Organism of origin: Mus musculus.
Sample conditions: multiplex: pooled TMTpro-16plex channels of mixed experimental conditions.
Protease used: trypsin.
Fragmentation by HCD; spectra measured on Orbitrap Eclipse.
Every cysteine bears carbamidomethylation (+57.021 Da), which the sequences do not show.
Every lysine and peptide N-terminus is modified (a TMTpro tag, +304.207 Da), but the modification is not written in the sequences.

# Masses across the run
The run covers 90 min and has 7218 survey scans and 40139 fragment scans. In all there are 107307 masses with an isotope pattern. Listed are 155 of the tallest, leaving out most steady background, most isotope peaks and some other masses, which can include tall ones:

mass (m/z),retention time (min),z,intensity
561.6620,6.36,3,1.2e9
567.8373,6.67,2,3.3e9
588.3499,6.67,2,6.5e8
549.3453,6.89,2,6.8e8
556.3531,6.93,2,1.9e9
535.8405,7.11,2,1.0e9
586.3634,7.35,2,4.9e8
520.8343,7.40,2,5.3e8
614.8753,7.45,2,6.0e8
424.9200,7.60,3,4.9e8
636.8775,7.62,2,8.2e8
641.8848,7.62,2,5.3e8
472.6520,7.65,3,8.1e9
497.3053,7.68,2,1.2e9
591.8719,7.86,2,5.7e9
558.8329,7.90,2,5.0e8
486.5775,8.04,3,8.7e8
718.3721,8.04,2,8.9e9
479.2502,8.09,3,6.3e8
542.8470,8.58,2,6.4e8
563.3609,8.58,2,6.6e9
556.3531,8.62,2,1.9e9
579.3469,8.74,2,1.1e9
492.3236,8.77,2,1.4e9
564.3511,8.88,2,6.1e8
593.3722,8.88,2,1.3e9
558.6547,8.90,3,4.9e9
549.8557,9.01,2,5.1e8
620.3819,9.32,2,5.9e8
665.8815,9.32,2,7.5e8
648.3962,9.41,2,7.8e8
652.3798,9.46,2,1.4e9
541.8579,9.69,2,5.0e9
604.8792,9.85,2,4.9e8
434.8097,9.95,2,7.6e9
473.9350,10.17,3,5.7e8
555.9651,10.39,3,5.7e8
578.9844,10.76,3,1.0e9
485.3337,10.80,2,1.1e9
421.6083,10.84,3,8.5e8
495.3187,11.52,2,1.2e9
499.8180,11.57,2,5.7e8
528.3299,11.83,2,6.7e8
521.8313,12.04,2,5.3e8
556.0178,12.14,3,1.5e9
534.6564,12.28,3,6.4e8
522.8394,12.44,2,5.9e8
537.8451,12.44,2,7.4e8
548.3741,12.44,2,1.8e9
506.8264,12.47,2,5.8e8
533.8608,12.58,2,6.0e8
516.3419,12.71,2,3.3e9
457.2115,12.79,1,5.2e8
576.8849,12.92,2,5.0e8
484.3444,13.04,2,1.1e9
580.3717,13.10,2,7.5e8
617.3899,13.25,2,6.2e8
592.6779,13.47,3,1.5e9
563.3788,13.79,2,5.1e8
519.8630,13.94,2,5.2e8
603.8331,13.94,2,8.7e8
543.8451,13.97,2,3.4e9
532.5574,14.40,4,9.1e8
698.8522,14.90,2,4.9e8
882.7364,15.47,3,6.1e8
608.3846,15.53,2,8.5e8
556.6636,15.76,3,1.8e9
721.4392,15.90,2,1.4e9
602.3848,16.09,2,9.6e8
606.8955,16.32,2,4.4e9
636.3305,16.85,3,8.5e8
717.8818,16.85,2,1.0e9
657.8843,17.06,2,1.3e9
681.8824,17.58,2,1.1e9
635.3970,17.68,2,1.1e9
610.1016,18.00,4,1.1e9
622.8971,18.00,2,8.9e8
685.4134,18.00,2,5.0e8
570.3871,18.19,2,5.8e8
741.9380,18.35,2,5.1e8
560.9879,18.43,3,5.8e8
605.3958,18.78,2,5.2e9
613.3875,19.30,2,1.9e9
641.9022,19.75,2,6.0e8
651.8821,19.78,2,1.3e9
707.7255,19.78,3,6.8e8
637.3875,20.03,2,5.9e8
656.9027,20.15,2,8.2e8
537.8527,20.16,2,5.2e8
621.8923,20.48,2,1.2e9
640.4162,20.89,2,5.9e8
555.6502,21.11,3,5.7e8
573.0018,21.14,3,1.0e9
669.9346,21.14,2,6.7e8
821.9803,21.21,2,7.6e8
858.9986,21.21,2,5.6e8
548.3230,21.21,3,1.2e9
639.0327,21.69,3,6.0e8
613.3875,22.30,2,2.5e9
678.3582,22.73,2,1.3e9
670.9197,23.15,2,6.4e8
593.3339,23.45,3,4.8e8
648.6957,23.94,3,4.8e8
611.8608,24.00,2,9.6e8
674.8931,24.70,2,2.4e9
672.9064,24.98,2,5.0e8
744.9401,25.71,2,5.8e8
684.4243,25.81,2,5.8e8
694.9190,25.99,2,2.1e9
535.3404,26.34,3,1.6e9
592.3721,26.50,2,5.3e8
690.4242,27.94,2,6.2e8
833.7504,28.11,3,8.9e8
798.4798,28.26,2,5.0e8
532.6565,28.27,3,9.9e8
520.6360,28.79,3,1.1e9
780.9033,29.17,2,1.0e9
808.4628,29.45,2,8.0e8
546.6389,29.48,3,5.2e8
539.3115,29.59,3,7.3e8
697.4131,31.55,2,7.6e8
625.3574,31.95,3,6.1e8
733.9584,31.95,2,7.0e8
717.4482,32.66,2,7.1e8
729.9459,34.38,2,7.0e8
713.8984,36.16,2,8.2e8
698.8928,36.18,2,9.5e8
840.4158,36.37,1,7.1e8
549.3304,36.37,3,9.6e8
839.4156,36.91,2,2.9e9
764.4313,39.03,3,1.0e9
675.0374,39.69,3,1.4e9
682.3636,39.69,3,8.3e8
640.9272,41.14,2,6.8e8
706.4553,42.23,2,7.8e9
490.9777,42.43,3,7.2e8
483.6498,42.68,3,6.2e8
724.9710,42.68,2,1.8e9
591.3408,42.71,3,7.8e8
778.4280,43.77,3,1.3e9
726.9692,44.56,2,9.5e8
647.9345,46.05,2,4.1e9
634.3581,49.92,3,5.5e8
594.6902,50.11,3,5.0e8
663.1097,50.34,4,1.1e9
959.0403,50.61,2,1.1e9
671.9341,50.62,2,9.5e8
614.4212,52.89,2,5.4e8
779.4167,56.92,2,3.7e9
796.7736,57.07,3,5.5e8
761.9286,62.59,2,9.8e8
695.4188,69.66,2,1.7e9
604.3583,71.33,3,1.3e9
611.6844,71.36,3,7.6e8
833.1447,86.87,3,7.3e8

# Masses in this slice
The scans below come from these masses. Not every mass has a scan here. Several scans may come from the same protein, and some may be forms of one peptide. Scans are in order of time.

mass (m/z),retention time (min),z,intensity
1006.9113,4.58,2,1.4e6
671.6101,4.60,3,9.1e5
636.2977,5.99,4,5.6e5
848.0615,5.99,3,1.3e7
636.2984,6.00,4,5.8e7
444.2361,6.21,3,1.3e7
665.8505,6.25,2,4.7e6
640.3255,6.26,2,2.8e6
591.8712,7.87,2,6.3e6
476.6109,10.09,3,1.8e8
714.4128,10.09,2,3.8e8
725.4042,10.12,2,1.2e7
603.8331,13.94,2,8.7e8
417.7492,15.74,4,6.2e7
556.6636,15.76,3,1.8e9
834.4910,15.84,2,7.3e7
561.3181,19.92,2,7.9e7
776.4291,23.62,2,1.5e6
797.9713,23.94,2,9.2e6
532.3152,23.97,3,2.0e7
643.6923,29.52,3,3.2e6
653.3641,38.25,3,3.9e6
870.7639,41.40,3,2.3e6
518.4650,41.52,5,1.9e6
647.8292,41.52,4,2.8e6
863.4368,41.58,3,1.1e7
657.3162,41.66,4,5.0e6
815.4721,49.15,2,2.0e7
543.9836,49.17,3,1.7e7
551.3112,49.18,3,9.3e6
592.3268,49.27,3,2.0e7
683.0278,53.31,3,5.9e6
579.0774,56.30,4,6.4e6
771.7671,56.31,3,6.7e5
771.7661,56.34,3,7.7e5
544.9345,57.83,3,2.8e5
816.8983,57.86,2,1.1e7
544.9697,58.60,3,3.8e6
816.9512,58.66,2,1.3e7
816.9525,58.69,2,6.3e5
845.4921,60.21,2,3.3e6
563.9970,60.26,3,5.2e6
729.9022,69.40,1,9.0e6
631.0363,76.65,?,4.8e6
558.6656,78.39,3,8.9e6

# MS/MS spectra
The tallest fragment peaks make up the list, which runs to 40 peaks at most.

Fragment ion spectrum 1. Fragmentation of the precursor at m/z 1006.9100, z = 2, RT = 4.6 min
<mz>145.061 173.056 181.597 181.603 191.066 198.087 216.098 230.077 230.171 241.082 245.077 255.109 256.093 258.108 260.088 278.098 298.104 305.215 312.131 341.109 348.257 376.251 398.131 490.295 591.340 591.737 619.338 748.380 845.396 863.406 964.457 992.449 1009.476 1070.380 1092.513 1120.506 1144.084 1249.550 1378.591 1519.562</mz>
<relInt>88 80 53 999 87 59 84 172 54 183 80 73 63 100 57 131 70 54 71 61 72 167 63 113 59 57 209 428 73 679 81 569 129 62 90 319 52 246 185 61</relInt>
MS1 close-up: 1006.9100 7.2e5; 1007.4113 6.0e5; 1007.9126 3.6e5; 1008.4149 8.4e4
Best match: ANEEDEQEEGGDGASGD, probability 99%
Source protein: 28 kDa heat- and acid-stable phosphoprotein (Pdap1, Q3UHX2)
What each peak is:
* 191.07 = y2
* 278.10 = y3
* 376.25 = b1
* 490.30 = b2
* 619.34 = b3
* 748.38 = b4
* 863.41 = b5
* 992.45 = b6
* 1120.51 = b7
* 1249.55 = b8
* 1378.59 = b9
* 173.06 = y2-H2O
* 260.09 = y3-H2O
* 845.40 = b5-H2O
* 348.26 = a1
* 591.34 = a3
* 964.46 = a6
* 1092.51 = a7
* 145.06 = internal SG
* 198.09 = internal GAS-H2O
* 216.10 = internal GAS
* 230.08 = internal GGD
* 245.08 = internal ED
* 258.11 = internal EQ
* 305.22 = cleaved tag

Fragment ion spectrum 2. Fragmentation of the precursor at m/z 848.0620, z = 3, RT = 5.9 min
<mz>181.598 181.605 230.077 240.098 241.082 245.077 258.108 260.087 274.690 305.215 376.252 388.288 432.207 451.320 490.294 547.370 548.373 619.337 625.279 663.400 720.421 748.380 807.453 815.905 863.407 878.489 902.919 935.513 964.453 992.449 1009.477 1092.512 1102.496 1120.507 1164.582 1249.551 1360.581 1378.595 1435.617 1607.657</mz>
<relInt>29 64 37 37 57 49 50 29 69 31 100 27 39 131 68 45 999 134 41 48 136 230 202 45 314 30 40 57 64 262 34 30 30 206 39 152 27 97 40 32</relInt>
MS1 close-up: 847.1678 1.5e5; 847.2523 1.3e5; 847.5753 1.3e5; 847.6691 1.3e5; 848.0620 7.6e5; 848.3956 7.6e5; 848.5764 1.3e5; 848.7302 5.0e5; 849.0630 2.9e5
Relative to scan 1, the neutral mass is about 529.36 Da heavier. Shared peaks include scan 1's b2, b3, b4, b5, b6, b7, b8 and b9. Moved by the same mass: that scan's y2 to 720.42 (y4 here), y3 to 807.45 (y5 here).
Best match: ANEEDEQEEGGDGASGDPK, probability 99%
Source protein: 28 kDa heat- and acid-stable phosphoprotein (Pdap1, Q3UHX2)
What each peak is:
* 451.32 = y1
* 548.37 = y2
* 274.69 = y2++
* 663.40 = y3
* 720.42 = y4
* 807.45 = y5
* 878.49 = y6
* 935.51 = y7
* 1164.58 = y10
* 376.25 = b1
* 490.29 = b2
* 619.34 = b3
* 748.38 = b4
* 863.41 = b5
* 992.45 = b6
* 1120.51 = b7
* 1249.55 = b8
* 1378.60 = b9
* 1435.62 = b10
* 1607.66 = b12
* 1102.50 = b7-H2O
* 1360.58 = b9-H2O
* 964.45 = a6
* 1092.51 = a7
* 230.08 = internal GGD
* 240.10 = internal EQ-H2O
* 245.08 = internal ED
* 258.11 = internal EQ
* 260.09 = internal SGD
* 305.22 = cleaved tag

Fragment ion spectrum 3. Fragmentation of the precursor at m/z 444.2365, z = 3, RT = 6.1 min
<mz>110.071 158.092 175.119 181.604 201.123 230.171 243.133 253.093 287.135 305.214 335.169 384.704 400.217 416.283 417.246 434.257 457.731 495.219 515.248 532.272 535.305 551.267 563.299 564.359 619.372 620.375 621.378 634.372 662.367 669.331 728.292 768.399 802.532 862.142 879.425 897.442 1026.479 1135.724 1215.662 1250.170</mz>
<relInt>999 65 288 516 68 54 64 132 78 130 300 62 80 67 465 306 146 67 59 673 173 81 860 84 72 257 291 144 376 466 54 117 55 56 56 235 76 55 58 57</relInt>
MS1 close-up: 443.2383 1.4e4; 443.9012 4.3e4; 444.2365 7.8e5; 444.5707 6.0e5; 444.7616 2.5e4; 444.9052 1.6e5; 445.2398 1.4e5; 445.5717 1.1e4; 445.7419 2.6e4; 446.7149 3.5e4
Best match: EEVHDLER, probability 99%
Source protein: Nucleosome assembly protein 1-like 1 (Nap1l1, P28656) (or a close relative)
What each peak is:
* 175.12 = y1
* 417.25 = y3
* 532.27 = y4
* 669.33 = y5
* 335.17 = y5++
* 768.40 = y6
* 384.70 = y6++
* 897.44 = y7
* 434.26 = b1
* 563.30 = b2
* 662.37 = b3
* 400.22 = b4++
* 457.73 = b5++
* 158.09 = y1-NH3
* 287.14 = y2-NH3
* 515.25 = y4-NH3
* 879.43 = y7-H2O
* 535.31 = a2
* 634.37 = a3
* 243.13 = internal LE
* 253.09 = internal HD
* 495.22 = internal HDLE
* 110.07 = immonium H
* 305.21 = cleaved tag

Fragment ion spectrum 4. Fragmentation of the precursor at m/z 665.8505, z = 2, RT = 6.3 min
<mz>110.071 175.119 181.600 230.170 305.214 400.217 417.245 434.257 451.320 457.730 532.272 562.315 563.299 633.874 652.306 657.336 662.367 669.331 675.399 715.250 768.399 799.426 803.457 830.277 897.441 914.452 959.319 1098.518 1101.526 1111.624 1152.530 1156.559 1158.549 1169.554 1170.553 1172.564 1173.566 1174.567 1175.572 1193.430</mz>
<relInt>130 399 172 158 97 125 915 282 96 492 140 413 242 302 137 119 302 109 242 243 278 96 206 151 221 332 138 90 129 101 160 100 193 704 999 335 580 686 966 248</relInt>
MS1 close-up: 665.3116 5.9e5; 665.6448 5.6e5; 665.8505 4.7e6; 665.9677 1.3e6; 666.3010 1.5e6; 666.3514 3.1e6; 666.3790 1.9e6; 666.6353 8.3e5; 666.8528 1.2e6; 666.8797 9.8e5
The same neutral mass as scan 3, in a different charge state and at about the same time. The peaks in common include that scan's b4++, b5++, y1, y3, y4, y5, y6 and y7.
Best match: EEVHDLER, probability 99%
Source protein: Nucleosome assembly protein 1-like 1 (Nap1l1, P28656) (or a close relative)
What each peak is:
* 175.12 = y1
* 417.25 = y3
* 532.27 = y4
* 669.33 = y5
* 768.40 = y6
* 897.44 = y7
* 434.26 = b1
* 563.30 = b2
* 662.37 = b3
* 799.43 = b4
* 400.22 = b4++
* 914.45 = b5
* 457.73 = b5++
* 652.31 = y5-NH3
* 657.34 = precursor-NH3++
* 110.07 = immonium H
* 305.21 = cleaved tag

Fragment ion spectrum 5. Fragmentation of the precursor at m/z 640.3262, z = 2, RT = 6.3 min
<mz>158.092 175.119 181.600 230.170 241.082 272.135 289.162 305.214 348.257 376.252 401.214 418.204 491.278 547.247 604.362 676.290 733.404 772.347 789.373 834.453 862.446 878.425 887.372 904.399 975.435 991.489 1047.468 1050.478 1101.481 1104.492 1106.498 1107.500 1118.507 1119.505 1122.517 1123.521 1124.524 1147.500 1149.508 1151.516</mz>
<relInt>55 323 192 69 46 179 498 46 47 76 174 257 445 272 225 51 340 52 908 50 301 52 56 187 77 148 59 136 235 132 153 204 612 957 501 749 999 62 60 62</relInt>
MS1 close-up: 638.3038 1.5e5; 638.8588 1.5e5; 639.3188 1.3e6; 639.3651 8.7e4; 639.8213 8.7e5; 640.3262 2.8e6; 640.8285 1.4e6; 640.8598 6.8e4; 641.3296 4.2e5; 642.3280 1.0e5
Best match: ADLEEENR, probability 99%
Source protein: Cytospin-B (Specc1, Q5SXY1) (or a close relative)
What each peak is:
* 175.12 = y1
* 289.16 = y2
* 418.20 = y3
* 547.25 = y4
* 676.29 = y5
* 789.37 = y6
* 904.40 = y7
* 376.25 = b1
* 491.28 = b2
* 604.36 = b3
* 733.40 = b4
* 862.45 = b5
* 991.49 = b6
* 158.09 = y1-NH3
* 272.14 = y2-NH3
* 772.35 = y6-NH3
* 887.37 = y7-NH3
* 348.26 = a1
* 834.45 = a5
* 305.21 = cleaved tag

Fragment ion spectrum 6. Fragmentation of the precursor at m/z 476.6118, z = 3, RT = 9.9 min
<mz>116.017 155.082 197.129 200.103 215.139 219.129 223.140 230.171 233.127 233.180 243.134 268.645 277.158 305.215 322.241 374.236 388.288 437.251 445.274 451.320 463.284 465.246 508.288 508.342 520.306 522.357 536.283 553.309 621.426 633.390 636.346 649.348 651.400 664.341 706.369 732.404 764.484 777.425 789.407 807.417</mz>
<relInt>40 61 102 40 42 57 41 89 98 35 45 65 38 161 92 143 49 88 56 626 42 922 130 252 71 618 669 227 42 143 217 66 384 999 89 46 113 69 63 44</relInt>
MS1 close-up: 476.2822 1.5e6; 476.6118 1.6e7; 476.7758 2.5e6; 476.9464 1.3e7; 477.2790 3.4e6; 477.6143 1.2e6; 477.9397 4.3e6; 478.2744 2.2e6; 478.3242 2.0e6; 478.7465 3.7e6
Best match: CAQIEAK, probability 99%
Source protein: Nucleosome assembly protein 1-like 1 (Nap1l1, P28656)
What each peak is:
* 451.32 = y1
* 522.36 = y2
* 651.40 = y3
* 764.48 = y4
* 465.25 = b1
* 536.28 = b2
* 664.34 = b3
* 777.43 = b4
* 633.39 = y3-H2O
* 374.24 = y4-NH3++
* 437.25 = a1
* 508.29 = a2
* 636.35 = a3
* 200.10 = internal AQ
* 215.14 = internal IE-CO
* 243.13 = internal IE
* 305.22 = cleaved tag

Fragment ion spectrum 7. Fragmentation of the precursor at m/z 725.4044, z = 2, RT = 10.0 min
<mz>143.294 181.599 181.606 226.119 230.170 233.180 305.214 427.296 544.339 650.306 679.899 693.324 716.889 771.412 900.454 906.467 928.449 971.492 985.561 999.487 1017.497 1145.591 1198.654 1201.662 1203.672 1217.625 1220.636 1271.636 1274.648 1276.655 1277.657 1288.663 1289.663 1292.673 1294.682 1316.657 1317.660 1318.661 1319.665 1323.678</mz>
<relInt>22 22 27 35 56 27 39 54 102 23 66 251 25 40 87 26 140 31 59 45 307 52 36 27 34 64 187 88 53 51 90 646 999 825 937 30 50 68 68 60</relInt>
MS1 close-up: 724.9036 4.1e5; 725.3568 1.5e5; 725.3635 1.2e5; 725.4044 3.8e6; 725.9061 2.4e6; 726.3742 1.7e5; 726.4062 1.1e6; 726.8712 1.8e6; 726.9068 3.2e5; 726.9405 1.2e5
Best match: CAQIEAK + a sodium ion in place of a proton (+21.982 Da) (site open), probability 40%
Source protein: Nucleosome assembly protein 1-like 1 (Nap1l1, P28656), if the peptide is right
What each peak is:
* 985.56 = y6
* 928.45 = b5
* 999.49 = b6
* 900.45 = a5
* 971.49 = a6
* 716.89 = precursor-NH3++
* 305.21 = cleaved tag

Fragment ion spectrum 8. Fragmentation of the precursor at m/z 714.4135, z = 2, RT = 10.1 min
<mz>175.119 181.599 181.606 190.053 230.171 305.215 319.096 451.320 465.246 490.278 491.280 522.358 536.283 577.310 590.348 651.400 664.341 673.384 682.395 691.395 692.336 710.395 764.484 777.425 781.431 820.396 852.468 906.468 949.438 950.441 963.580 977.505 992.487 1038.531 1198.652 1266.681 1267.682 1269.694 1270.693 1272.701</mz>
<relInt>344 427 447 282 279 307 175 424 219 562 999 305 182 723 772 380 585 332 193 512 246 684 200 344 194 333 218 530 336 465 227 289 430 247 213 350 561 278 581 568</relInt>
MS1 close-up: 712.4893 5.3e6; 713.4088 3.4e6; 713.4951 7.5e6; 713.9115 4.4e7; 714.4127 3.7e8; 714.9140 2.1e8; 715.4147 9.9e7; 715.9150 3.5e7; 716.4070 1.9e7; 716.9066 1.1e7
The same neutral mass as scan 6, at another charge and at about the same time. Shared peaks include scan 6's b1, b2, b3, b4, y1, y2, y3 and y4.
Best match: CAQIEAK, probability 99%
Source protein: Nucleosome assembly protein 1-like 1 (Nap1l1, P28656)
What each peak is:
* 451.32 = y1
* 522.36 = y2
* 651.40 = y3
* 764.48 = y4
* 963.58 = y6
* 465.25 = b1
* 536.28 = b2
* 664.34 = b3
* 777.43 = b4
* 906.47 = b5
* 977.51 = b6
* 305.22 = cleaved tag

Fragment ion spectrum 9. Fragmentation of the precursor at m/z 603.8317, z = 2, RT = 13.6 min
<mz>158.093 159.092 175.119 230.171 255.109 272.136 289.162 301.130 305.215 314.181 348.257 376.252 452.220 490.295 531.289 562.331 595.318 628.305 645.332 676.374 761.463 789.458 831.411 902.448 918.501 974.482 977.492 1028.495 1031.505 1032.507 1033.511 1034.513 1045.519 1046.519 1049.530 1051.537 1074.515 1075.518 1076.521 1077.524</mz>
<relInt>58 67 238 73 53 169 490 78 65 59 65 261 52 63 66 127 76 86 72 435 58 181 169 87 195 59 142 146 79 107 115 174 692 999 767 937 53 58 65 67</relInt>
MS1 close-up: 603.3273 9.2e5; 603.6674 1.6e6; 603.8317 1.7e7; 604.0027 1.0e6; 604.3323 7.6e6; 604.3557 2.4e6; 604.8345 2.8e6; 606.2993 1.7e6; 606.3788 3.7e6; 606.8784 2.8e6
Best match: AWNLENR, probability 99%
Source protein: Phosphoglycerate mutase 1 (Pgam1, Q9DBJ1)
What each peak is:
* 175.12 = y1
* 289.16 = y2
* 531.29 = y4
* 645.33 = y5
* 831.41 = y6
* 376.25 = b1
* 562.33 = b2
* 676.37 = b3
* 789.46 = b4
* 918.50 = b5
* 158.09 = y1-NH3
* 272.14 = y2-NH3
* 628.31 = y5-NH3
* 348.26 = a1
* 761.46 = a4
* 595.32 = precursor-NH3++
* 159.09 = immonium W
* 305.22 = cleaved tag

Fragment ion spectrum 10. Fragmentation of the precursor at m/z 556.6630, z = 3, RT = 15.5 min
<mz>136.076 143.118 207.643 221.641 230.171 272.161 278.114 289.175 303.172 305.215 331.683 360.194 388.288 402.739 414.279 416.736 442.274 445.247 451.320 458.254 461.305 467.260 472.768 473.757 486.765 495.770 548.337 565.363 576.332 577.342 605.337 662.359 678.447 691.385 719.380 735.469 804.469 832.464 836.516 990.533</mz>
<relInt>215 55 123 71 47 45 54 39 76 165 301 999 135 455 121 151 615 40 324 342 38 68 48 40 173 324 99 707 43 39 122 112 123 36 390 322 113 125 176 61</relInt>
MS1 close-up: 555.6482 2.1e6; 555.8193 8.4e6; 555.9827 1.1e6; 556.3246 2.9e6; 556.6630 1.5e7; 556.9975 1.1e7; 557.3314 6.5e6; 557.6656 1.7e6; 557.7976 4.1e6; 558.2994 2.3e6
Best match: HYGGLTGLNK, probability 99%
Source protein: Phosphoglycerate mutase 1 (Pgam1, Q9DBJ1) (or a close relative)
What each peak is:
* 451.32 = y1
* 565.36 = y2
* 678.45 = y3
* 735.47 = y4
* 836.52 = y5
* 442.27 = b1
* 221.64 = b1++
* 605.34 = b2
* 303.17 = b2++
* 662.36 = b3
* 331.68 = b3++
* 719.38 = b4
* 360.19 = b4++
* 832.46 = b5
* 416.74 = b5++
* 467.26 = b6++
* 990.53 = b7
* 495.77 = b7++
* 548.34 = y2-NH3
* 458.25 = b6-H2O++
* 486.77 = b7-H2O++
* 414.28 = a1
* 577.34 = a2
* 691.39 = a4
* 804.47 = a5
* 272.16 = internal GLT
* 278.11 = internal YGG
* 136.08 = immonium Y
* 305.22 = cleaved tag

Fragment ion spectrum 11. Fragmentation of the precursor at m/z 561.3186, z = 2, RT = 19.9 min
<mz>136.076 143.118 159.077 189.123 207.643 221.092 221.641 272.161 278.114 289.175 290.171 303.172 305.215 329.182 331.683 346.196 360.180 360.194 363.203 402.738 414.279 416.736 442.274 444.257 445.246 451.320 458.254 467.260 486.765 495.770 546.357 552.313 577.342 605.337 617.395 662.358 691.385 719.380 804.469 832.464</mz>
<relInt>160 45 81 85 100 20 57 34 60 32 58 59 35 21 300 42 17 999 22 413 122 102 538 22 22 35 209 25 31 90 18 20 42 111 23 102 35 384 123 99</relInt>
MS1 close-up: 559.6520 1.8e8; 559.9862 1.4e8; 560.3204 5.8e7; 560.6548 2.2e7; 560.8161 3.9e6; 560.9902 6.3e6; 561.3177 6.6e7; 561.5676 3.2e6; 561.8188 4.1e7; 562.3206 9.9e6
Relative to scan 10, this peptide measures about 546.34 Da lighter. The peaks in common include scan 10's b2, b3, b4, b4++, b5, b5++, b6++ and b7++. Shifted by that mass: that scan's y4 to 189.12 (y2 here), y5 to 290.17 (y3 here).
Best match: HYGGLTGL, probability 99%
Source protein: Phosphoglycerate mutase 1 (Pgam1, Q9DBJ1) (or a close relative)
What each peak is:
* 189.12 = y2
* 290.17 = y3
* 442.27 = b1
* 605.34 = b2
* 662.36 = b3
* 719.38 = b4
* 360.19 = b4++
* 832.46 = b5
* 416.74 = b5++
* 467.26 = b6++
* 495.77 = b7++
* 272.16 = y3-H2O
* 458.25 = b6-H2O++
* 486.77 = b7-H2O++
* 414.28 = a1
* 577.34 = a2
* 691.39 = a4
* 804.47 = a5
* 552.31 = precursor-H2O++
* 159.08 = internal TG
* 221.09 = internal YG
* 278.11 = internal YGG
* 329.18 = internal GGLT
* 136.08 = immonium Y
* 305.22 = cleaved tag

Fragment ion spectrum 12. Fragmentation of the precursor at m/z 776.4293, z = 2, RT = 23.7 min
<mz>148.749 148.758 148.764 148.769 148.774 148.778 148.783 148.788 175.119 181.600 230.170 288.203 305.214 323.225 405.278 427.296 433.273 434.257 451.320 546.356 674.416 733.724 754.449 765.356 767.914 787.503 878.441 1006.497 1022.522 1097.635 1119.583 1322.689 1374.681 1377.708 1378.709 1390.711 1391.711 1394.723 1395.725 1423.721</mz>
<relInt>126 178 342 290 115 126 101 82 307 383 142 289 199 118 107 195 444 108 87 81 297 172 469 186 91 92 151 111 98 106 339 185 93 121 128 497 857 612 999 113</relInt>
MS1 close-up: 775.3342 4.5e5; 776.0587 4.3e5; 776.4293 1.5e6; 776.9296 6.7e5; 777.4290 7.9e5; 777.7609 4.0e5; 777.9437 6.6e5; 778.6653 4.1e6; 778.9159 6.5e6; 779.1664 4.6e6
Best match: QLQLSCTELR, probability 99%
Source protein: Cytospin-B (Specc1, Q5SXY1)
What each peak is:
* 175.12 = y1
* 288.20 = y2
* 765.36 = y6
* 878.44 = y7
* 1006.50 = y8
* 1119.58 = y9
* 433.27 = b1
* 546.36 = b2
* 674.42 = b3
* 787.50 = b4
* 405.28 = a1
* 767.91 = precursor-NH3++
* 305.21 = cleaved tag

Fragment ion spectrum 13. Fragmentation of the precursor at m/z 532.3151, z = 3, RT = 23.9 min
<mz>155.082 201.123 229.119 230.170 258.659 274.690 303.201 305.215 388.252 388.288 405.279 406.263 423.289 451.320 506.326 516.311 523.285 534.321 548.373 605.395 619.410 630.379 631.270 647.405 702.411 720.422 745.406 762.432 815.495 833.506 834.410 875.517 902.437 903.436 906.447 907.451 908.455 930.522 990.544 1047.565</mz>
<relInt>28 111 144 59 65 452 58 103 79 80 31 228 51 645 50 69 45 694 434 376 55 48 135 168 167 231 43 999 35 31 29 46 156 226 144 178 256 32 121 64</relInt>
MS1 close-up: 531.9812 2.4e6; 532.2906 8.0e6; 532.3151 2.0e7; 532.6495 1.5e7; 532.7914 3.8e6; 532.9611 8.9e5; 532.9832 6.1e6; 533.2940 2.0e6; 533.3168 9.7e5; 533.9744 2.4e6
Best match: TQLDLDGPK, probability 99%
Source protein: 28 kDa heat- and acid-stable phosphoprotein (Pdap1, Q3UHX2)
What each peak is:
* 451.32 = y1
* 548.37 = y2
* 274.69 = y2++
* 605.40 = y3
* 303.20 = y3++
* 720.42 = y4
* 833.51 = y5
* 406.26 = b1
* 534.32 = b2
* 647.41 = b3
* 762.43 = b4
* 875.52 = b5
* 990.54 = b6
* 1047.57 = b7
* 702.41 = y4-H2O
* 815.50 = y5-H2O
* 930.52 = y6-H2O
* 516.31 = b2-H2O
* 630.38 = b3-NH3
* 745.41 = b4-NH3
* 506.33 = a2
* 619.41 = a3
* 155.08 = internal GP
* 201.12 = internal LD-CO
* 229.12 = internal LD
* 305.22 = cleaved tag

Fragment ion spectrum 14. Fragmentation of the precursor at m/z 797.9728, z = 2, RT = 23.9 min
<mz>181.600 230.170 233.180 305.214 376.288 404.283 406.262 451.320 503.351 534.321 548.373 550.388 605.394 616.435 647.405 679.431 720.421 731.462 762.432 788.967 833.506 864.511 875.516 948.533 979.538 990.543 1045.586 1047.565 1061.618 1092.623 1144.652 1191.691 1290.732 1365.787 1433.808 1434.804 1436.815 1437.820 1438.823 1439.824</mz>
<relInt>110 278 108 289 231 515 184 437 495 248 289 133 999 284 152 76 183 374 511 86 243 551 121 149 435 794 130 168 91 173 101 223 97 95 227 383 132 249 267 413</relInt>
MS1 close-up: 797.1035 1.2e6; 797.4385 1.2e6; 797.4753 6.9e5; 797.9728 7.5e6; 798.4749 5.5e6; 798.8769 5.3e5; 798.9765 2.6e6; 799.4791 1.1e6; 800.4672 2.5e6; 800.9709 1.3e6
The same neutral mass as scan 13, in a different charge state and at about the same time. The peaks in common include scan 13's b5, b6, b7, y1, y2, y3, y4 and y5.
Best match: TQLDLDGPK, probability 99%
Source protein: 28 kDa heat- and acid-stable phosphoprotein (Pdap1, Q3UHX2)
What each peak is:
* 451.32 = y1
* 548.37 = y2
* 605.39 = y3
* 720.42 = y4
* 833.51 = y5
* 948.53 = y6
* 1061.62 = y7
* 406.26 = b1
* 534.32 = b2
* 647.41 = b3
* 762.43 = b4
* 875.52 = b5
* 990.54 = b6
* 1047.57 = b7
* 788.97 = precursor-H2O++
* 305.21 = cleaved tag

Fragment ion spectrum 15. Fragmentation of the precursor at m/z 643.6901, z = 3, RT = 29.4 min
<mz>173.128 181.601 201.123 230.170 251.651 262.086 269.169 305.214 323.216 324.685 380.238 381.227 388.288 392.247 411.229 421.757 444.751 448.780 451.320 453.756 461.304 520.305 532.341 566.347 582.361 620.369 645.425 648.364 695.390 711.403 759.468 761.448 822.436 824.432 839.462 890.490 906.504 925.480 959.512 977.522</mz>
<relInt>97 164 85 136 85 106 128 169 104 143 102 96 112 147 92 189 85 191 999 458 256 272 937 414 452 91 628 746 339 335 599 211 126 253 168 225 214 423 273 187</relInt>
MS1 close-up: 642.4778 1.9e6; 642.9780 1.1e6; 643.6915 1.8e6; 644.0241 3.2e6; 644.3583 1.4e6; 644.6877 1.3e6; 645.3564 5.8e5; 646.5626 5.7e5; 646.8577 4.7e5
Best match: SQQLESLQEMK, probability 99%
Source protein: Rab GTPase-binding effector protein 1 (Rabep1, O35551)
What each peak is:
* 451.32 = y1
* 582.36 = y2
* 711.40 = y3
* 839.46 = y4
* 392.25 = b1
* 520.31 = b2
* 648.36 = b3
* 761.45 = b4
* 890.49 = b5
* 977.52 = b6
* 822.44 = y4-NH3
* 411.23 = y4-H2O++
* 959.51 = b6-H2O
* 620.37 = a3
* 305.21 = cleaved tag

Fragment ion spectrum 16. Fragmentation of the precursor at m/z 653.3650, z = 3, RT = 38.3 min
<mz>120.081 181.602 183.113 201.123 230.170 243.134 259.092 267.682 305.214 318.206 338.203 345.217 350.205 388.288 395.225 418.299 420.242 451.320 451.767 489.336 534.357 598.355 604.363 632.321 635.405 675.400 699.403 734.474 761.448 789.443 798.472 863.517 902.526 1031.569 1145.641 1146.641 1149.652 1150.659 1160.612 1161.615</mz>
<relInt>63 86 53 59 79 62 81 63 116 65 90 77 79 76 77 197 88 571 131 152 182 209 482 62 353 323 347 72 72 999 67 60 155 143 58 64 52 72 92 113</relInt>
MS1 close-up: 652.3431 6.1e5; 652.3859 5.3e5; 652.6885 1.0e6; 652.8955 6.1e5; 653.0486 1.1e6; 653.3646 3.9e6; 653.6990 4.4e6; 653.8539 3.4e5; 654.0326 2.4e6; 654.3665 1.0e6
Best match: LADANLEEVTM(ox)K, probability 99%
Source protein: Protein DEK (Dek, Q7TNV0)
What each peak is:
* 451.32 = y1
* 598.36 = y2
* 699.40 = y3
* 350.21 = y3++
* 798.47 = y4
* 418.30 = b1
* 489.34 = b2
* 604.36 = b3
* 675.40 = b4
* 789.44 = b5
* 902.53 = b6
* 1031.57 = b7
* 1160.61 = b8
* 534.36 = y2-CH4SO
* 635.41 = y3-CH4SO
* 318.21 = y3-CH4SO++
* 734.47 = y4-CH4SO
* 863.52 = y5-CH4SO
* 761.45 = a5
* 183.11 = internal VT-H2O
* 201.12 = internal VT
* 243.13 = internal LE
* 259.09 = internal EE
* 305.21 = cleaved tag
* 1161.62 = b8 iso1

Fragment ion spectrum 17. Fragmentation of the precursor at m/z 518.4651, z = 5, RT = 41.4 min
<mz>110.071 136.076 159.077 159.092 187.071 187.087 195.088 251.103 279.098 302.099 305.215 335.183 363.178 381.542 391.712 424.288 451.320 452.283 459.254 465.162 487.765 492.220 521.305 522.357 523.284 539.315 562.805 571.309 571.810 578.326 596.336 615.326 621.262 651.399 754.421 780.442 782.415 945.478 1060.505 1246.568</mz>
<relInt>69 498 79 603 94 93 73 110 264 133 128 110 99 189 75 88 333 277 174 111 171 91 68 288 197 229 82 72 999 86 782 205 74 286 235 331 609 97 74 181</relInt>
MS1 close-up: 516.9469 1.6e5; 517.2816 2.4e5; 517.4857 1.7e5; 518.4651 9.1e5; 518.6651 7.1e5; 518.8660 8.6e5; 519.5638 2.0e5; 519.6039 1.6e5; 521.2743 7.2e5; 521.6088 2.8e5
Best match: FSGWYDADLSPAGHEEAK, probability 99%
Source protein: Phosphoglycerate mutase 1 (Pgam1, Q9DBJ1)
What each peak is:
* 451.32 = y1
* 522.36 = y2
* 651.40 = y3
* 780.44 = y4
* 459.25 = y5++
* 487.77 = y6++
* 523.28 = y7++
* 571.81 = y8++
* 381.54 = y8+++
* 615.33 = y9++
* 452.28 = b1
* 539.32 = b2
* 596.34 = b3
* 782.42 = b4
* 945.48 = b5
* 1060.51 = b6
* 1246.57 = b8
* 562.81 = y8-H2O++
* 521.31 = b2-H2O
* 578.33 = b3-H2O
* 424.29 = a1
* 754.42 = a4
* 159.08 = internal DA-CO
* 187.07 = internal DA
* 195.09 = internal GH
* 251.10 = internal YD-CO
* 279.10 = internal YD
* 302.10 = internal DAD
* 363.18 = internal PAGH
* 465.16 = internal YDAD
* 492.22 = internal PAGHE
* 621.26 = internal PAGHEE
* 110.07 = immonium H
* 136.08 = immonium Y
* 159.09 = immonium W
* 305.22 = cleaved tag

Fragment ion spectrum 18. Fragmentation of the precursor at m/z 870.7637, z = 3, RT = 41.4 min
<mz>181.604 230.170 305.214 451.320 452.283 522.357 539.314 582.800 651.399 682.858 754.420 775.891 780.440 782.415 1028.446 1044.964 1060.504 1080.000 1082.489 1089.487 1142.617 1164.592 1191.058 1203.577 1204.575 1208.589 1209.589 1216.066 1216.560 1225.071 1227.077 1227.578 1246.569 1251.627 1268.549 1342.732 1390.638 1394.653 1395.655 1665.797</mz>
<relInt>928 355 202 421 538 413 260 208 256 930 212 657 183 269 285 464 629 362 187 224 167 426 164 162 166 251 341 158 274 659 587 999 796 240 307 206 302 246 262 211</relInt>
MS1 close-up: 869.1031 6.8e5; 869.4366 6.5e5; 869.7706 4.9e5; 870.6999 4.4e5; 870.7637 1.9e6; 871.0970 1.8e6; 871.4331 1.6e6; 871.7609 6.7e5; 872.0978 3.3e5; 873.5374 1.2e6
Best match: not identified

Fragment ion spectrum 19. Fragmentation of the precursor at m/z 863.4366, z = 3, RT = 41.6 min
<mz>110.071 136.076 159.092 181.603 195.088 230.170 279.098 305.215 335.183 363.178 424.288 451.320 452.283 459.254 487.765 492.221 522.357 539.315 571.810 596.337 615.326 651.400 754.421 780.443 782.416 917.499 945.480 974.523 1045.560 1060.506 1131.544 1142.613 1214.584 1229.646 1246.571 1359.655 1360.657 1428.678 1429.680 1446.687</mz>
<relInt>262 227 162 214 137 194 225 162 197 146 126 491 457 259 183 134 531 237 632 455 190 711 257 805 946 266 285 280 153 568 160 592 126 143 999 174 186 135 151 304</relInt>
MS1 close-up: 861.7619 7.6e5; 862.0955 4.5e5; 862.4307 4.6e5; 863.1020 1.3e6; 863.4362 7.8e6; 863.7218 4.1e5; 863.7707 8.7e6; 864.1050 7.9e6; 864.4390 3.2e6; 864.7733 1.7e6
Same neutral mass as scan 17, at another charge and at about the same time. Shared peaks include scan 17's y1, y2, y3, y4, y5++, y6++, y8++ and y9++.
Best match: FSGWYDADLSPAGHEEAK, probability 99%
Source protein: Phosphoglycerate mutase 1 (Pgam1, Q9DBJ1)
What each peak is:
* 451.32 = y1
* 522.36 = y2
* 651.40 = y3
* 780.44 = y4
* 917.50 = y5
* 459.25 = y5++
* 974.52 = y6
* 487.77 = y6++
* 1045.56 = y7
* 1142.61 = y8
* 571.81 = y8++
* 1229.65 = y9
* 615.33 = y9++
* 452.28 = b1
* 539.32 = b2
* 596.34 = b3
* 782.42 = b4
* 945.48 = b5
* 1060.51 = b6
* 1131.54 = b7
* 1246.57 = b8
* 1359.66 = b9
* 1446.69 = b10
* 1428.68 = b10-H2O
* 424.29 = a1
* 754.42 = a4
* 195.09 = internal GH
* 279.10 = internal YD
* 363.18 = internal PAGH
* 492.22 = internal PAGHE
* 110.07 = immonium H
* 136.08 = immonium Y
* 159.09 = immonium W
* 305.22 = cleaved tag
* 1360.66 = b9 iso1
* 1429.68 = b10-H2O iso1

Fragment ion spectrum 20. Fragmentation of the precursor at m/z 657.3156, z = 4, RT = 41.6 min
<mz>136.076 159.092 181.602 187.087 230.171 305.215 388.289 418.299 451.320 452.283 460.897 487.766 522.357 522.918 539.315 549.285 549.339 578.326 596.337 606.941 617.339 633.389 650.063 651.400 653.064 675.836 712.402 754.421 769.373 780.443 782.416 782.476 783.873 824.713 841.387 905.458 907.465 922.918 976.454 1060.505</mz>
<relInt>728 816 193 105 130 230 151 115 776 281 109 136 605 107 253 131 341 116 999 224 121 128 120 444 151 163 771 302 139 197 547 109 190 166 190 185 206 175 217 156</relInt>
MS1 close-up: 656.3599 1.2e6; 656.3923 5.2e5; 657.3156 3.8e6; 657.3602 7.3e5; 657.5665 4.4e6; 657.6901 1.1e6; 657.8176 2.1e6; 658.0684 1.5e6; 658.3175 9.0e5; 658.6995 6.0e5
Relative to scan 17, the neutral mass is about 37.94 Da heavier. Shared peaks include that scan's b3, b4, b6, y1, y2, y3, y4 and y6++.
Best match: FSGWYDADLSPAGHEEAK + a calcium ion in place of two protons (+37.947 Da) (site open), probability 90%
Source protein: Phosphoglycerate mutase 1 (Pgam1, Q9DBJ1)
What each peak is:
* 451.32 = y1
* 522.36 = y2
* 651.40 = y3
* 780.44 = y4
* 487.77 = y6++
* 783.87 = y12++
* 522.92 = y12+++
* 841.39 = y13++
* 922.92 = y14++
* 452.28 = b1
* 539.32 = b2
* 596.34 = b3
* 782.42 = b4
* 1060.51 = b6
* 633.39 = y3-H2O
* 578.33 = b3-H2O
* 754.42 = a4
* 653.06 = precursor-NH3++++
* 136.08 = immonium Y
* 159.09 = immonium W
* 305.22 = cleaved tag

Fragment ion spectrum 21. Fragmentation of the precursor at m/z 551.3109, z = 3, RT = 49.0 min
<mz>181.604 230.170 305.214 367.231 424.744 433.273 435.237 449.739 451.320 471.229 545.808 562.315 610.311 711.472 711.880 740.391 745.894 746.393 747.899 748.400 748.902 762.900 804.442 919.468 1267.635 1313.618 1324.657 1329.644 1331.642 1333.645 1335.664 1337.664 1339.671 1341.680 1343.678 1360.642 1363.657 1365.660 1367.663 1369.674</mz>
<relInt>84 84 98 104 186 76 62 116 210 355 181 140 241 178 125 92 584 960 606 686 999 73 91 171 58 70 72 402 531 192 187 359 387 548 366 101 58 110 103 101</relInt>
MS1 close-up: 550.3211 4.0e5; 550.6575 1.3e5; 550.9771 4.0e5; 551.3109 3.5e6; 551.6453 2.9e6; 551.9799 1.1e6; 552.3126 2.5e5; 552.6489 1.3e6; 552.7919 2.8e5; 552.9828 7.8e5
Best match: QELEDFLK plus a sodium ion in place of a proton (+21.982 Da), site not determined, probability 40%
Source protein: Rab GTPase-binding effector protein 1 (Rabep1, O35551), if the peptide is right
What each peak is:
* 451.32 = y1
* 711.47 = y3
* 424.74 = y4++
* 545.81 = y6++
* 433.27 = b1
* 562.32 = b2
* 804.44 = b4
* 305.21 = cleaved tag

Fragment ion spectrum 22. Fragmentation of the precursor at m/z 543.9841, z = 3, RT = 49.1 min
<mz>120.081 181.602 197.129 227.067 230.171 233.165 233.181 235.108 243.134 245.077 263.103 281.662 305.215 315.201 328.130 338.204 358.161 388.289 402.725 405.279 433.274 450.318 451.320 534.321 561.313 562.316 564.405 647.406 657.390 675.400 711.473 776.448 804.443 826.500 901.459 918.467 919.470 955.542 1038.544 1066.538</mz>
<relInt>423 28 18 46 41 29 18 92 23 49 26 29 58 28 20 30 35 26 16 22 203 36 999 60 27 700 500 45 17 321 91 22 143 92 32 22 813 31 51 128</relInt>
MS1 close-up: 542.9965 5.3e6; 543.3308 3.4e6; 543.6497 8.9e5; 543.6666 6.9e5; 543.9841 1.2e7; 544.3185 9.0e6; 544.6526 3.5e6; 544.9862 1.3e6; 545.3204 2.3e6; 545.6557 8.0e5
Best match: QELEDFLK, probability 99%
Source protein: Rab GTPase-binding effector protein 1 (Rabep1, O35551)
What each peak is:
* 451.32 = y1
* 564.41 = y2
* 711.47 = y3
* 826.50 = y4
* 955.54 = y5
* 433.27 = b1
* 562.32 = b2
* 675.40 = b3
* 804.44 = b4
* 919.47 = b5
* 1066.54 = b6
* 657.39 = b3-H2O
* 901.46 = b5-H2O
* 405.28 = a1
* 534.32 = a2
* 647.41 = a3
* 776.45 = a4
* 1038.54 = a6
* 227.07 = internal ED-H2O
* 235.11 = internal DF-CO
* 243.13 = internal EL
* 245.08 = internal ED
* 263.10 = internal DF
* 358.16 = internal LED
* 120.08 = immonium F
* 305.22 = cleaved tag

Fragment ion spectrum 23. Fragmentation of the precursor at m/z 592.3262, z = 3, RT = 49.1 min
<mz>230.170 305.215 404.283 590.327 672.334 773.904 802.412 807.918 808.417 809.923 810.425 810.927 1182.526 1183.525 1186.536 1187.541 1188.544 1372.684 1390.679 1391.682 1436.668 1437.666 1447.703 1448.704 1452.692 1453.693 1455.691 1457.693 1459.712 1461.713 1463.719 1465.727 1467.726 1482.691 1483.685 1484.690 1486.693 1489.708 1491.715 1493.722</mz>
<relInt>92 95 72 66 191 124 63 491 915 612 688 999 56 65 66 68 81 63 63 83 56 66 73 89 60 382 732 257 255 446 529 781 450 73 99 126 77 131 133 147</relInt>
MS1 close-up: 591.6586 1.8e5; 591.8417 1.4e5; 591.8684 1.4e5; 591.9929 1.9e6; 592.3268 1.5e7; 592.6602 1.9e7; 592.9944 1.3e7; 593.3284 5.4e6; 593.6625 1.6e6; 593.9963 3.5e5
Best match: no peptide assigned

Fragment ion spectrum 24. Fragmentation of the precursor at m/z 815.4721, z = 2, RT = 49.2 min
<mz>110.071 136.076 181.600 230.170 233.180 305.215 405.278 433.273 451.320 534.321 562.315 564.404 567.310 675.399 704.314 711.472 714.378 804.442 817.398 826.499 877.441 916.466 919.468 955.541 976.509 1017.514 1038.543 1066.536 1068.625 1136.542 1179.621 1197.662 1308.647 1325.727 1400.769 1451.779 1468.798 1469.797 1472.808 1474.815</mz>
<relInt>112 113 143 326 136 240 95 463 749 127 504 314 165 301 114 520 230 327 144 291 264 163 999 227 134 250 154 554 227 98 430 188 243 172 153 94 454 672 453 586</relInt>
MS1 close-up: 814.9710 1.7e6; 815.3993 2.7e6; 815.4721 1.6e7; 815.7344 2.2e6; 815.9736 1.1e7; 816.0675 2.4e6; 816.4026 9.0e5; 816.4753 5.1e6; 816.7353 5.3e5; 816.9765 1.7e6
The same neutral mass as scan 22, in a different charge state and at about the same time. Shared peaks include that scan's b4, b5, b6, y1, y2, y3, y4 and y5.
Best match: QELEDFLK, probability 99%
Source protein: Rab GTPase-binding effector protein 1 (Rabep1, O35551)
What each peak is:
* 451.32 = y1
* 564.40 = y2
* 711.47 = y3
* 826.50 = y4
* 955.54 = y5
* 1068.63 = y6
* 1197.66 = y7
* 433.27 = b1
* 562.32 = b2
* 675.40 = b3
* 804.44 = b4
* 919.47 = b5
* 1066.54 = b6
* 1179.62 = b7
* 405.28 = a1
* 534.32 = a2
* 1038.54 = a6
* 305.22 = cleaved tag

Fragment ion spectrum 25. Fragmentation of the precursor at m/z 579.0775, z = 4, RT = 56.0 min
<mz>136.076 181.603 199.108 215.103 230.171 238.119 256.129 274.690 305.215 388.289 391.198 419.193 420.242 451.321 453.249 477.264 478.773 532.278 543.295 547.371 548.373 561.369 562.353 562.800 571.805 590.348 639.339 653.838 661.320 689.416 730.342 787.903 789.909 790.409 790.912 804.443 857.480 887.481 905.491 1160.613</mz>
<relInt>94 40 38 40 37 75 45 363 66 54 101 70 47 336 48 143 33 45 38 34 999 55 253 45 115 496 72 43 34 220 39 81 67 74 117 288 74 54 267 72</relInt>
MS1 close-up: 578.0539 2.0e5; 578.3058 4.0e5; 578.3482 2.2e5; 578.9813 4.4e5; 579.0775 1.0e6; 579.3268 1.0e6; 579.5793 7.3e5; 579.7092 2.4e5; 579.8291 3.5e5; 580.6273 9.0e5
Best match: DGLVDTPTGYIESLPK, probability 99%
Source protein: Nucleosome assembly protein 1-like 1 (Nap1l1, P28656)
What each peak is:
* 451.32 = y1
* 548.37 = y2
* 274.69 = y2++
* 420.24 = b1
* 477.26 = b2
* 590.35 = b3
* 689.42 = b4
* 804.44 = b5
* 905.49 = b6
* 1160.61 = b9
* 887.48 = b6-H2O
* 562.35 = a3
* 199.11 = internal TP
* 215.10 = internal VD
* 238.12 = internal PTG-H2O
* 256.13 = internal PTG
* 419.19 = internal PTGY
* 532.28 = internal PTGYI
* 661.32 = internal PTGYIE
* 136.08 = immonium Y
* 305.22 = cleaved tag

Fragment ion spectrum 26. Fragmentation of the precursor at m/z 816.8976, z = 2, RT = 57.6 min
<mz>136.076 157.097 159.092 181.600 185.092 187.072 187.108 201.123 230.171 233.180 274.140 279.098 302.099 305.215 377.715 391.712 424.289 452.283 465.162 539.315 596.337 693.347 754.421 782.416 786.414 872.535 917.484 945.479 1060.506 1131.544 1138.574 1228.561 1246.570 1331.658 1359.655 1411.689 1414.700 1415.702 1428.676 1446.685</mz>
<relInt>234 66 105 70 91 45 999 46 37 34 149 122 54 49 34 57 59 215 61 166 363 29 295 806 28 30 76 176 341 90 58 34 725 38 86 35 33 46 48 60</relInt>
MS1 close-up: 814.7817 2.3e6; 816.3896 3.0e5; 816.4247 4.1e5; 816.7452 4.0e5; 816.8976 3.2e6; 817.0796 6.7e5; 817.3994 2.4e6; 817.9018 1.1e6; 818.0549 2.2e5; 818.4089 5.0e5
Compared with scan 19, this peptide measures about 955.51 Da lighter. Recurring here: scan 19's b3, b4, b5, b6, b7, b8, b9 and b10. Shifted by that mass: that scan's y8 to 187.11 (y2 here), y9 to 274.14 (y3 here).
Best match: FSGWYDADLSPA, probability 99%
Source protein: Phosphoglycerate mutase 1 (Pgam1, Q9DBJ1)
What each peak is:
* 187.11 = y2
* 274.14 = y3
* 452.28 = b1
* 539.32 = b2
* 596.34 = b3
* 782.42 = b4
* 945.48 = b5
* 1060.51 = b6
* 1131.54 = b7
* 1246.57 = b8
* 1359.66 = b9
* 1446.69 = b10
* 1228.56 = b8-H2O
* 1428.68 = b10-H2O
* 424.29 = a1
* 754.42 = a4
* 917.48 = a5
* 1331.66 = a9
* 157.10 = internal SP-CO
* 185.09 = internal SP
* 187.07 = internal DA
* 201.12 = internal LS
* 279.10 = internal YD
* 302.10 = internal DAD
* 465.16 = internal YDAD
* 136.08 = immonium Y
* 159.09 = immonium W
* 305.22 = cleaved tag

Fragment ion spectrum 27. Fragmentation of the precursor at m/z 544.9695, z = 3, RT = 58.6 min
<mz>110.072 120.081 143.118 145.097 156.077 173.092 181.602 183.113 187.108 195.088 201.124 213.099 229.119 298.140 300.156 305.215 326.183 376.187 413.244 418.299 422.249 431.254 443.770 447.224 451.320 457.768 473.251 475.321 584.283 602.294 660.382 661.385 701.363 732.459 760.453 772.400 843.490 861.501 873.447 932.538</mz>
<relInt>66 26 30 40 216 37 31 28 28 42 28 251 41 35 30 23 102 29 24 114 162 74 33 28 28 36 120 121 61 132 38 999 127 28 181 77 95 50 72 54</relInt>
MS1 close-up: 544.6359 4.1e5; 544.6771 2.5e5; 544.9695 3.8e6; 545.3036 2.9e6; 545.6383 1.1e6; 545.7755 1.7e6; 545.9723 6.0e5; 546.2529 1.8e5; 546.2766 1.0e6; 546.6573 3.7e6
Best match: LGADVTAVEFLGH, probability 99%
Source protein: Dihydrolipoyl dehydrogenase, mitochondrial (Dld, O08749)
What each peak is:
* 156.08 = y1
* 213.10 = y2
* 326.18 = y3
* 473.25 = y4
* 602.29 = y5
* 701.36 = y6
* 772.40 = y7
* 873.45 = y8
* 418.30 = b1
* 475.32 = b2
* 661.39 = b4
* 760.45 = b5
* 861.50 = b6
* 932.54 = b7
* 195.09 = y2-H2O
* 584.28 = y5-H2O
* 843.49 = b6-H2O
* 732.46 = a5
* 145.10 = internal TA-CO
* 173.09 = internal TA
* 183.11 = internal VT-H2O
* 201.12 = internal VT
* 229.12 = internal VE
* 300.16 = internal AVE
* 376.19 = internal VEF
* 447.22 = internal AVEF
* 110.07 = immonium H
* 120.08 = immonium F
* 305.22 = cleaved tag

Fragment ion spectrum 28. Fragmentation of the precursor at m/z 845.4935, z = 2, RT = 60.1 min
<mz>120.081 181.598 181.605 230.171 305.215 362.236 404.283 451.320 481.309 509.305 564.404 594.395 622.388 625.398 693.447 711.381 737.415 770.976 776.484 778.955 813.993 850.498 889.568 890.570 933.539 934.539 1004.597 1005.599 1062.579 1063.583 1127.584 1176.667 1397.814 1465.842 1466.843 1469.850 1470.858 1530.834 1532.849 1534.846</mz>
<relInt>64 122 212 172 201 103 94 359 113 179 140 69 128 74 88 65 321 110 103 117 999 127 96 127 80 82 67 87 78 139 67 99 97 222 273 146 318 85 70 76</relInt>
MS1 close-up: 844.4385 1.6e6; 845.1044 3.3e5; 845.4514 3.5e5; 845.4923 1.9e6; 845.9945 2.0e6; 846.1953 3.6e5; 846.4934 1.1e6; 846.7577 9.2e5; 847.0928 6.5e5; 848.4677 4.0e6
Best match: GFIDLM(ox)ELK, probability 90% / GFLDIM(ox)EIK, probability 5%
The sequence fits with Ile and with Leu.
Source protein: EF-hand domain-containing protein D2 (Efhd2, Q9D8Y0) (or a close relative)
What each peak is under the best match:
* 451.32 = y1
* 564.40 = y2
* 693.45 = y3
* 362.24 = b1
* 509.31 = b2
* 622.39 = b3
* 737.42 = b4
* 850.50 = b5
* 776.48 = y4-CH4SO
* 889.57 = y5-CH4SO
* 1004.60 = y6-CH4SO
* 933.54 = b6-CH4SO
* 1062.58 = b7-CH4SO
* 481.31 = a2
* 594.40 = a3
* 120.08 = immonium F
* 305.22 = cleaved tag
* 934.54 = b6-CH4SO iso1

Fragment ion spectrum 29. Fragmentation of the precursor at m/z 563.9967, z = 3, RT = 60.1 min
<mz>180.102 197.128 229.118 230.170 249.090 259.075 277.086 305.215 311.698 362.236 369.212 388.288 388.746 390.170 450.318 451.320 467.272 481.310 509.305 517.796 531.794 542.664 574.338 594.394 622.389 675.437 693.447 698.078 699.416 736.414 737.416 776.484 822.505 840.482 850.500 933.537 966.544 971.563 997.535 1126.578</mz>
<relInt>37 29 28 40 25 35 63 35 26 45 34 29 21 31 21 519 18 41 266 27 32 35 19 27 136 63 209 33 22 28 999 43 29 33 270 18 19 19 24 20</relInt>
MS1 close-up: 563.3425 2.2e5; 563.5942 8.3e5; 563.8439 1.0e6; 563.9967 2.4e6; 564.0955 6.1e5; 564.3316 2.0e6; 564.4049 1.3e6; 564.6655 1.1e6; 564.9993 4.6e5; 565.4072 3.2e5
The same neutral mass as scan 28, at another charge and at about the same time. Recurring here: scan 28's b1, b2, b3, b4, b5, y1 and y3.
Best match: GFIDLM(ox)ELK, probability 90% / GFLDIM(ox)EIK, probability 5%
The sequence fits with Ile and with Leu.
Source protein: EF-hand domain-containing protein D2 (Efhd2, Q9D8Y0) (or a close relative)
What each peak is under the best match:
* 451.32 = y1
* 693.45 = y3
* 840.48 = y4
* 362.24 = b1
* 509.31 = b2
* 622.39 = b3
* 737.42 = b4
* 850.50 = b5
* 997.54 = b6
* 1126.58 = b7
* 675.44 = y3-H2O
* 776.48 = y4-CH4SO
* 933.54 = b6-CH4SO
* 481.31 = a2
* 594.39 = a3
* 822.51 = a5
* 542.66 = precursor-CH4SO+++
* 229.12 = internal ID
* 249.09 = internal M(ox)E-CO
* 259.08 = internal M(ox)E-H2O
* 277.09 = internal M(ox)E
* 390.17 = internal LM(ox)E
* 305.22 = cleaved tag

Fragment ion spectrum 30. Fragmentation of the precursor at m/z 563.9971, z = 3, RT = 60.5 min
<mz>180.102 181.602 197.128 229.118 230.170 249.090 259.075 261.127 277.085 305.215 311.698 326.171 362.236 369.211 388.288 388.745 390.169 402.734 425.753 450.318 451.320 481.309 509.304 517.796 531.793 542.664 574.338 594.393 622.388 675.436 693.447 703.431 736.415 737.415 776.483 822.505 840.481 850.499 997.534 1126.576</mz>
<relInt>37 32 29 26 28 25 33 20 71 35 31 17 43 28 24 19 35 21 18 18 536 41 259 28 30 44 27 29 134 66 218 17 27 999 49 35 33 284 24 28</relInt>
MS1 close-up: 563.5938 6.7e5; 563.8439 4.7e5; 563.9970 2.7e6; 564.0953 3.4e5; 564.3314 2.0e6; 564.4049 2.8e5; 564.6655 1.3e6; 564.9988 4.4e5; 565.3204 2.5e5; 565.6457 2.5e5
The same precursor as scan 29 and at about the same time. Recurring here: that scan's b3, b4, b5, b6, b7, y1, y3 and y4.
Best match: GFIDLM(ox)ELK, probability 90% / GFLDIM(ox)EIK, probability 5%
The sequence fits with Ile and with Leu.
Source protein: EF-hand domain-containing protein D2 (Efhd2, Q9D8Y0) (or a close relative)
What each peak is under the best match:
* 451.32 = y1
* 693.45 = y3
* 840.48 = y4
* 362.24 = b1
* 509.30 = b2
* 622.39 = b3
* 737.42 = b4
* 850.50 = b5
* 997.53 = b6
* 1126.58 = b7
* 675.44 = y3-H2O
* 776.48 = y4-CH4SO
* 481.31 = a2
* 594.39 = a3
* 822.51 = a5
* 542.66 = precursor-CH4SO+++
* 229.12 = internal ID
* 249.09 = internal M(ox)E-CO
* 259.08 = internal M(ox)E-H2O
* 261.13 = internal LM(ox)
* 277.09 = internal M(ox)E
* 390.17 = internal LM(ox)E
* 305.22 = cleaved tag

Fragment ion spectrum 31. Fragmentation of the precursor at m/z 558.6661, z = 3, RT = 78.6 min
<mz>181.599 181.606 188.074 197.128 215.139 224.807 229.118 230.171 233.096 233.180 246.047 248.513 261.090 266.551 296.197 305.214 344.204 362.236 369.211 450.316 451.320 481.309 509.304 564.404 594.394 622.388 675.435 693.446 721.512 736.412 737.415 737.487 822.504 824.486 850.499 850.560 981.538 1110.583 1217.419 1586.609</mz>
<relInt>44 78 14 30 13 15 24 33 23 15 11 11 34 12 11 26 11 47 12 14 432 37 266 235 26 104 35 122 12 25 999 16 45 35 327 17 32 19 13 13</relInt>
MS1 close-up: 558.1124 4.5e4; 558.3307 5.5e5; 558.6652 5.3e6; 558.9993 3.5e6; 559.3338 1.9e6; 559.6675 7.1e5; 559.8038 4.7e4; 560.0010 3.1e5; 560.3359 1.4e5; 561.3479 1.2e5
Against scan 29, this peptide measures about 15.99 Da lighter. The peaks in common include scan 29's b1, b2, b3, b4, b5, y1 and y3. Shifted by that mass: scan 29's b6 to 981.54, b7 to 1110.58, y4 to 824.49.
Best match: GFIDLMELK, probability 90% / GFLDIMEIK, probability 5%
The sequence fits with Ile and with Leu.
Source protein: EF-hand domain-containing protein D2 (Efhd2, Q9D8Y0) (or a close relative)
What each peak is under the best match:
* 451.32 = y1
* 564.40 = y2
* 693.45 = y3
* 824.49 = y4
* 362.24 = b1
* 509.30 = b2
* 622.39 = b3
* 737.42 = b4
* 850.50 = b5
* 981.54 = b6
* 1110.58 = b7
* 675.44 = y3-H2O
* 481.31 = a2
* 594.39 = a3
* 822.50 = a5
* 229.12 = internal ID
* 233.10 = internal ME-CO
* 261.09 = internal ME
* 305.21 = cleaved tag

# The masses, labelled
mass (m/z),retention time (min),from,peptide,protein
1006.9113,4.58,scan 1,ANEEDEQEEGGDGASGD,Pdap1
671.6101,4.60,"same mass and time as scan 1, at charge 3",ANEEDEQEEGGDGASGD,Pdap1
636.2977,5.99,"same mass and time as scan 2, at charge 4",ANEEDEQEEGGDGASGDPK,Pdap1
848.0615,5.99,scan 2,ANEEDEQEEGGDGASGDPK,Pdap1
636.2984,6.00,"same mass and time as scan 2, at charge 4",ANEEDEQEEGGDGASGDPK,Pdap1
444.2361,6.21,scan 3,EEVHDLER,Nap1l1 (or a close relative)
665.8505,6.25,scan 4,EEVHDLER,Nap1l1 (or a close relative)
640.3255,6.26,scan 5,ADLEEENR,Specc1 (or a close relative)
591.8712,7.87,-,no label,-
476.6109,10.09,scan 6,CAQIEAK,Nap1l1
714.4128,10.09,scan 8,CAQIEAK,Nap1l1
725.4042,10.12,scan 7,CAQIEAK with a sodium ion in place of a proton (+21.982 Da); the site is not settled (only a guess),"Nap1l1, if the peptide is right"
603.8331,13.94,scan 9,AWNLENR,Pgam1
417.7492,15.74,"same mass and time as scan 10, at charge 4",HYGGLTGLNK,Pgam1 (or a close relative)
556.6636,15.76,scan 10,HYGGLTGLNK,Pgam1 (or a close relative)
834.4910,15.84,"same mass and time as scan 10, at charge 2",HYGGLTGLNK,Pgam1 (or a close relative)
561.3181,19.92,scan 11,HYGGLTGL,Pgam1 (or a close relative)
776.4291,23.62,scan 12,QLQLSCTELR,Specc1
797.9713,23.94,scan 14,TQLDLDGPK,Pdap1
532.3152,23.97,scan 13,TQLDLDGPK,Pdap1
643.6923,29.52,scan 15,SQQLESLQEMK,Rabep1
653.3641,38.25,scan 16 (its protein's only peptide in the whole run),LADANLEEVTM(ox)K,Dek (rests on one peptide)
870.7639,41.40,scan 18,no label,-
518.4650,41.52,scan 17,FSGWYDADLSPAGHEEAK,Pgam1
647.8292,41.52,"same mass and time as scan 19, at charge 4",FSGWYDADLSPAGHEEAK,Pgam1
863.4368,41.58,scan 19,FSGWYDADLSPAGHEEAK,Pgam1
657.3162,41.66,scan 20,FSGWYDADLSPAGHEEAK + a calcium ion in place of two protons (+37.947 Da) (site open),Pgam1
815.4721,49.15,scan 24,QELEDFLK,Rabep1
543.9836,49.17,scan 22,QELEDFLK,Rabep1
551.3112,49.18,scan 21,"QELEDFLK and a sodium ion in place of a proton (+21.982 Da), position not fixed by the fragments (only a guess)","Rabep1, if the peptide is right"
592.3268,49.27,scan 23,no label,-
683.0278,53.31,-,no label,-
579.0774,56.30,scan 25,DGLVDTPTGYIESLPK,Nap1l1
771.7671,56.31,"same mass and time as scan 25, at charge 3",DGLVDTPTGYIESLPK,Nap1l1
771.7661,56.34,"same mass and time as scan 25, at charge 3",DGLVDTPTGYIESLPK,Nap1l1
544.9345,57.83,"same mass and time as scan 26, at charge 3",FSGWYDADLSPA,Pgam1
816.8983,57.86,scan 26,FSGWYDADLSPA,Pgam1
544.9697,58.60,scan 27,LGADVTAVEFLGH,Dld
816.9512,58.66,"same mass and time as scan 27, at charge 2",LGADVTAVEFLGH,Dld
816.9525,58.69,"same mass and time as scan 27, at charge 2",LGADVTAVEFLGH,Dld
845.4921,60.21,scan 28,GFIDLM(ox)ELK,Efhd2 (or a close relative)
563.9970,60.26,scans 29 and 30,GFIDLM(ox)ELK,Efhd2 (or a close relative)
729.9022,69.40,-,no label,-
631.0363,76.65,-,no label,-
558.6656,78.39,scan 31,GFIDLMELK,Efhd2 (or a close relative)

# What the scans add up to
- Scans 1, 2, 13 and 14: 3 peptides of 28 kDa heat- and acid-stable phosphoprotein (Pdap1, Q3UHX2). These scans cover residues 34-52 and 97-105 of its 181 residues.
- Scans 3, 4, 6, 8 and 25: 3 peptides of Nucleosome assembly protein 1-like 1 (Nap1l1, P28656). These scans cover residues 57-72, 88-94 and 97-104 of its 391 residues. 1 of the peptides could also come from a close relative. Scan 7 may belong here too.
- Scans 5 and 12: 2 peptides of Cytospin-B (Specc1, Q5SXY1). These scans cover residues 240-247 and 593-602 of its 1067 residues. 1 of the peptides could also come from a close relative.
- Scans 9, 10, 11, 17, 19, 20 and 26: 5 peptides of Phosphoglycerate mutase 1 (Pgam1, Q9DBJ1). These scans cover residues 15-39 and 91-100 of its 254 residues. 2 of the peptides could also come from a close relative.
- Scans 15, 22 and 24: 2 peptides of Rab GTPase-binding effector protein 1 (Rabep1, O35551). These scans cover residues 579-586 and 766-776 of its 862 residues. Scan 21 may belong here too.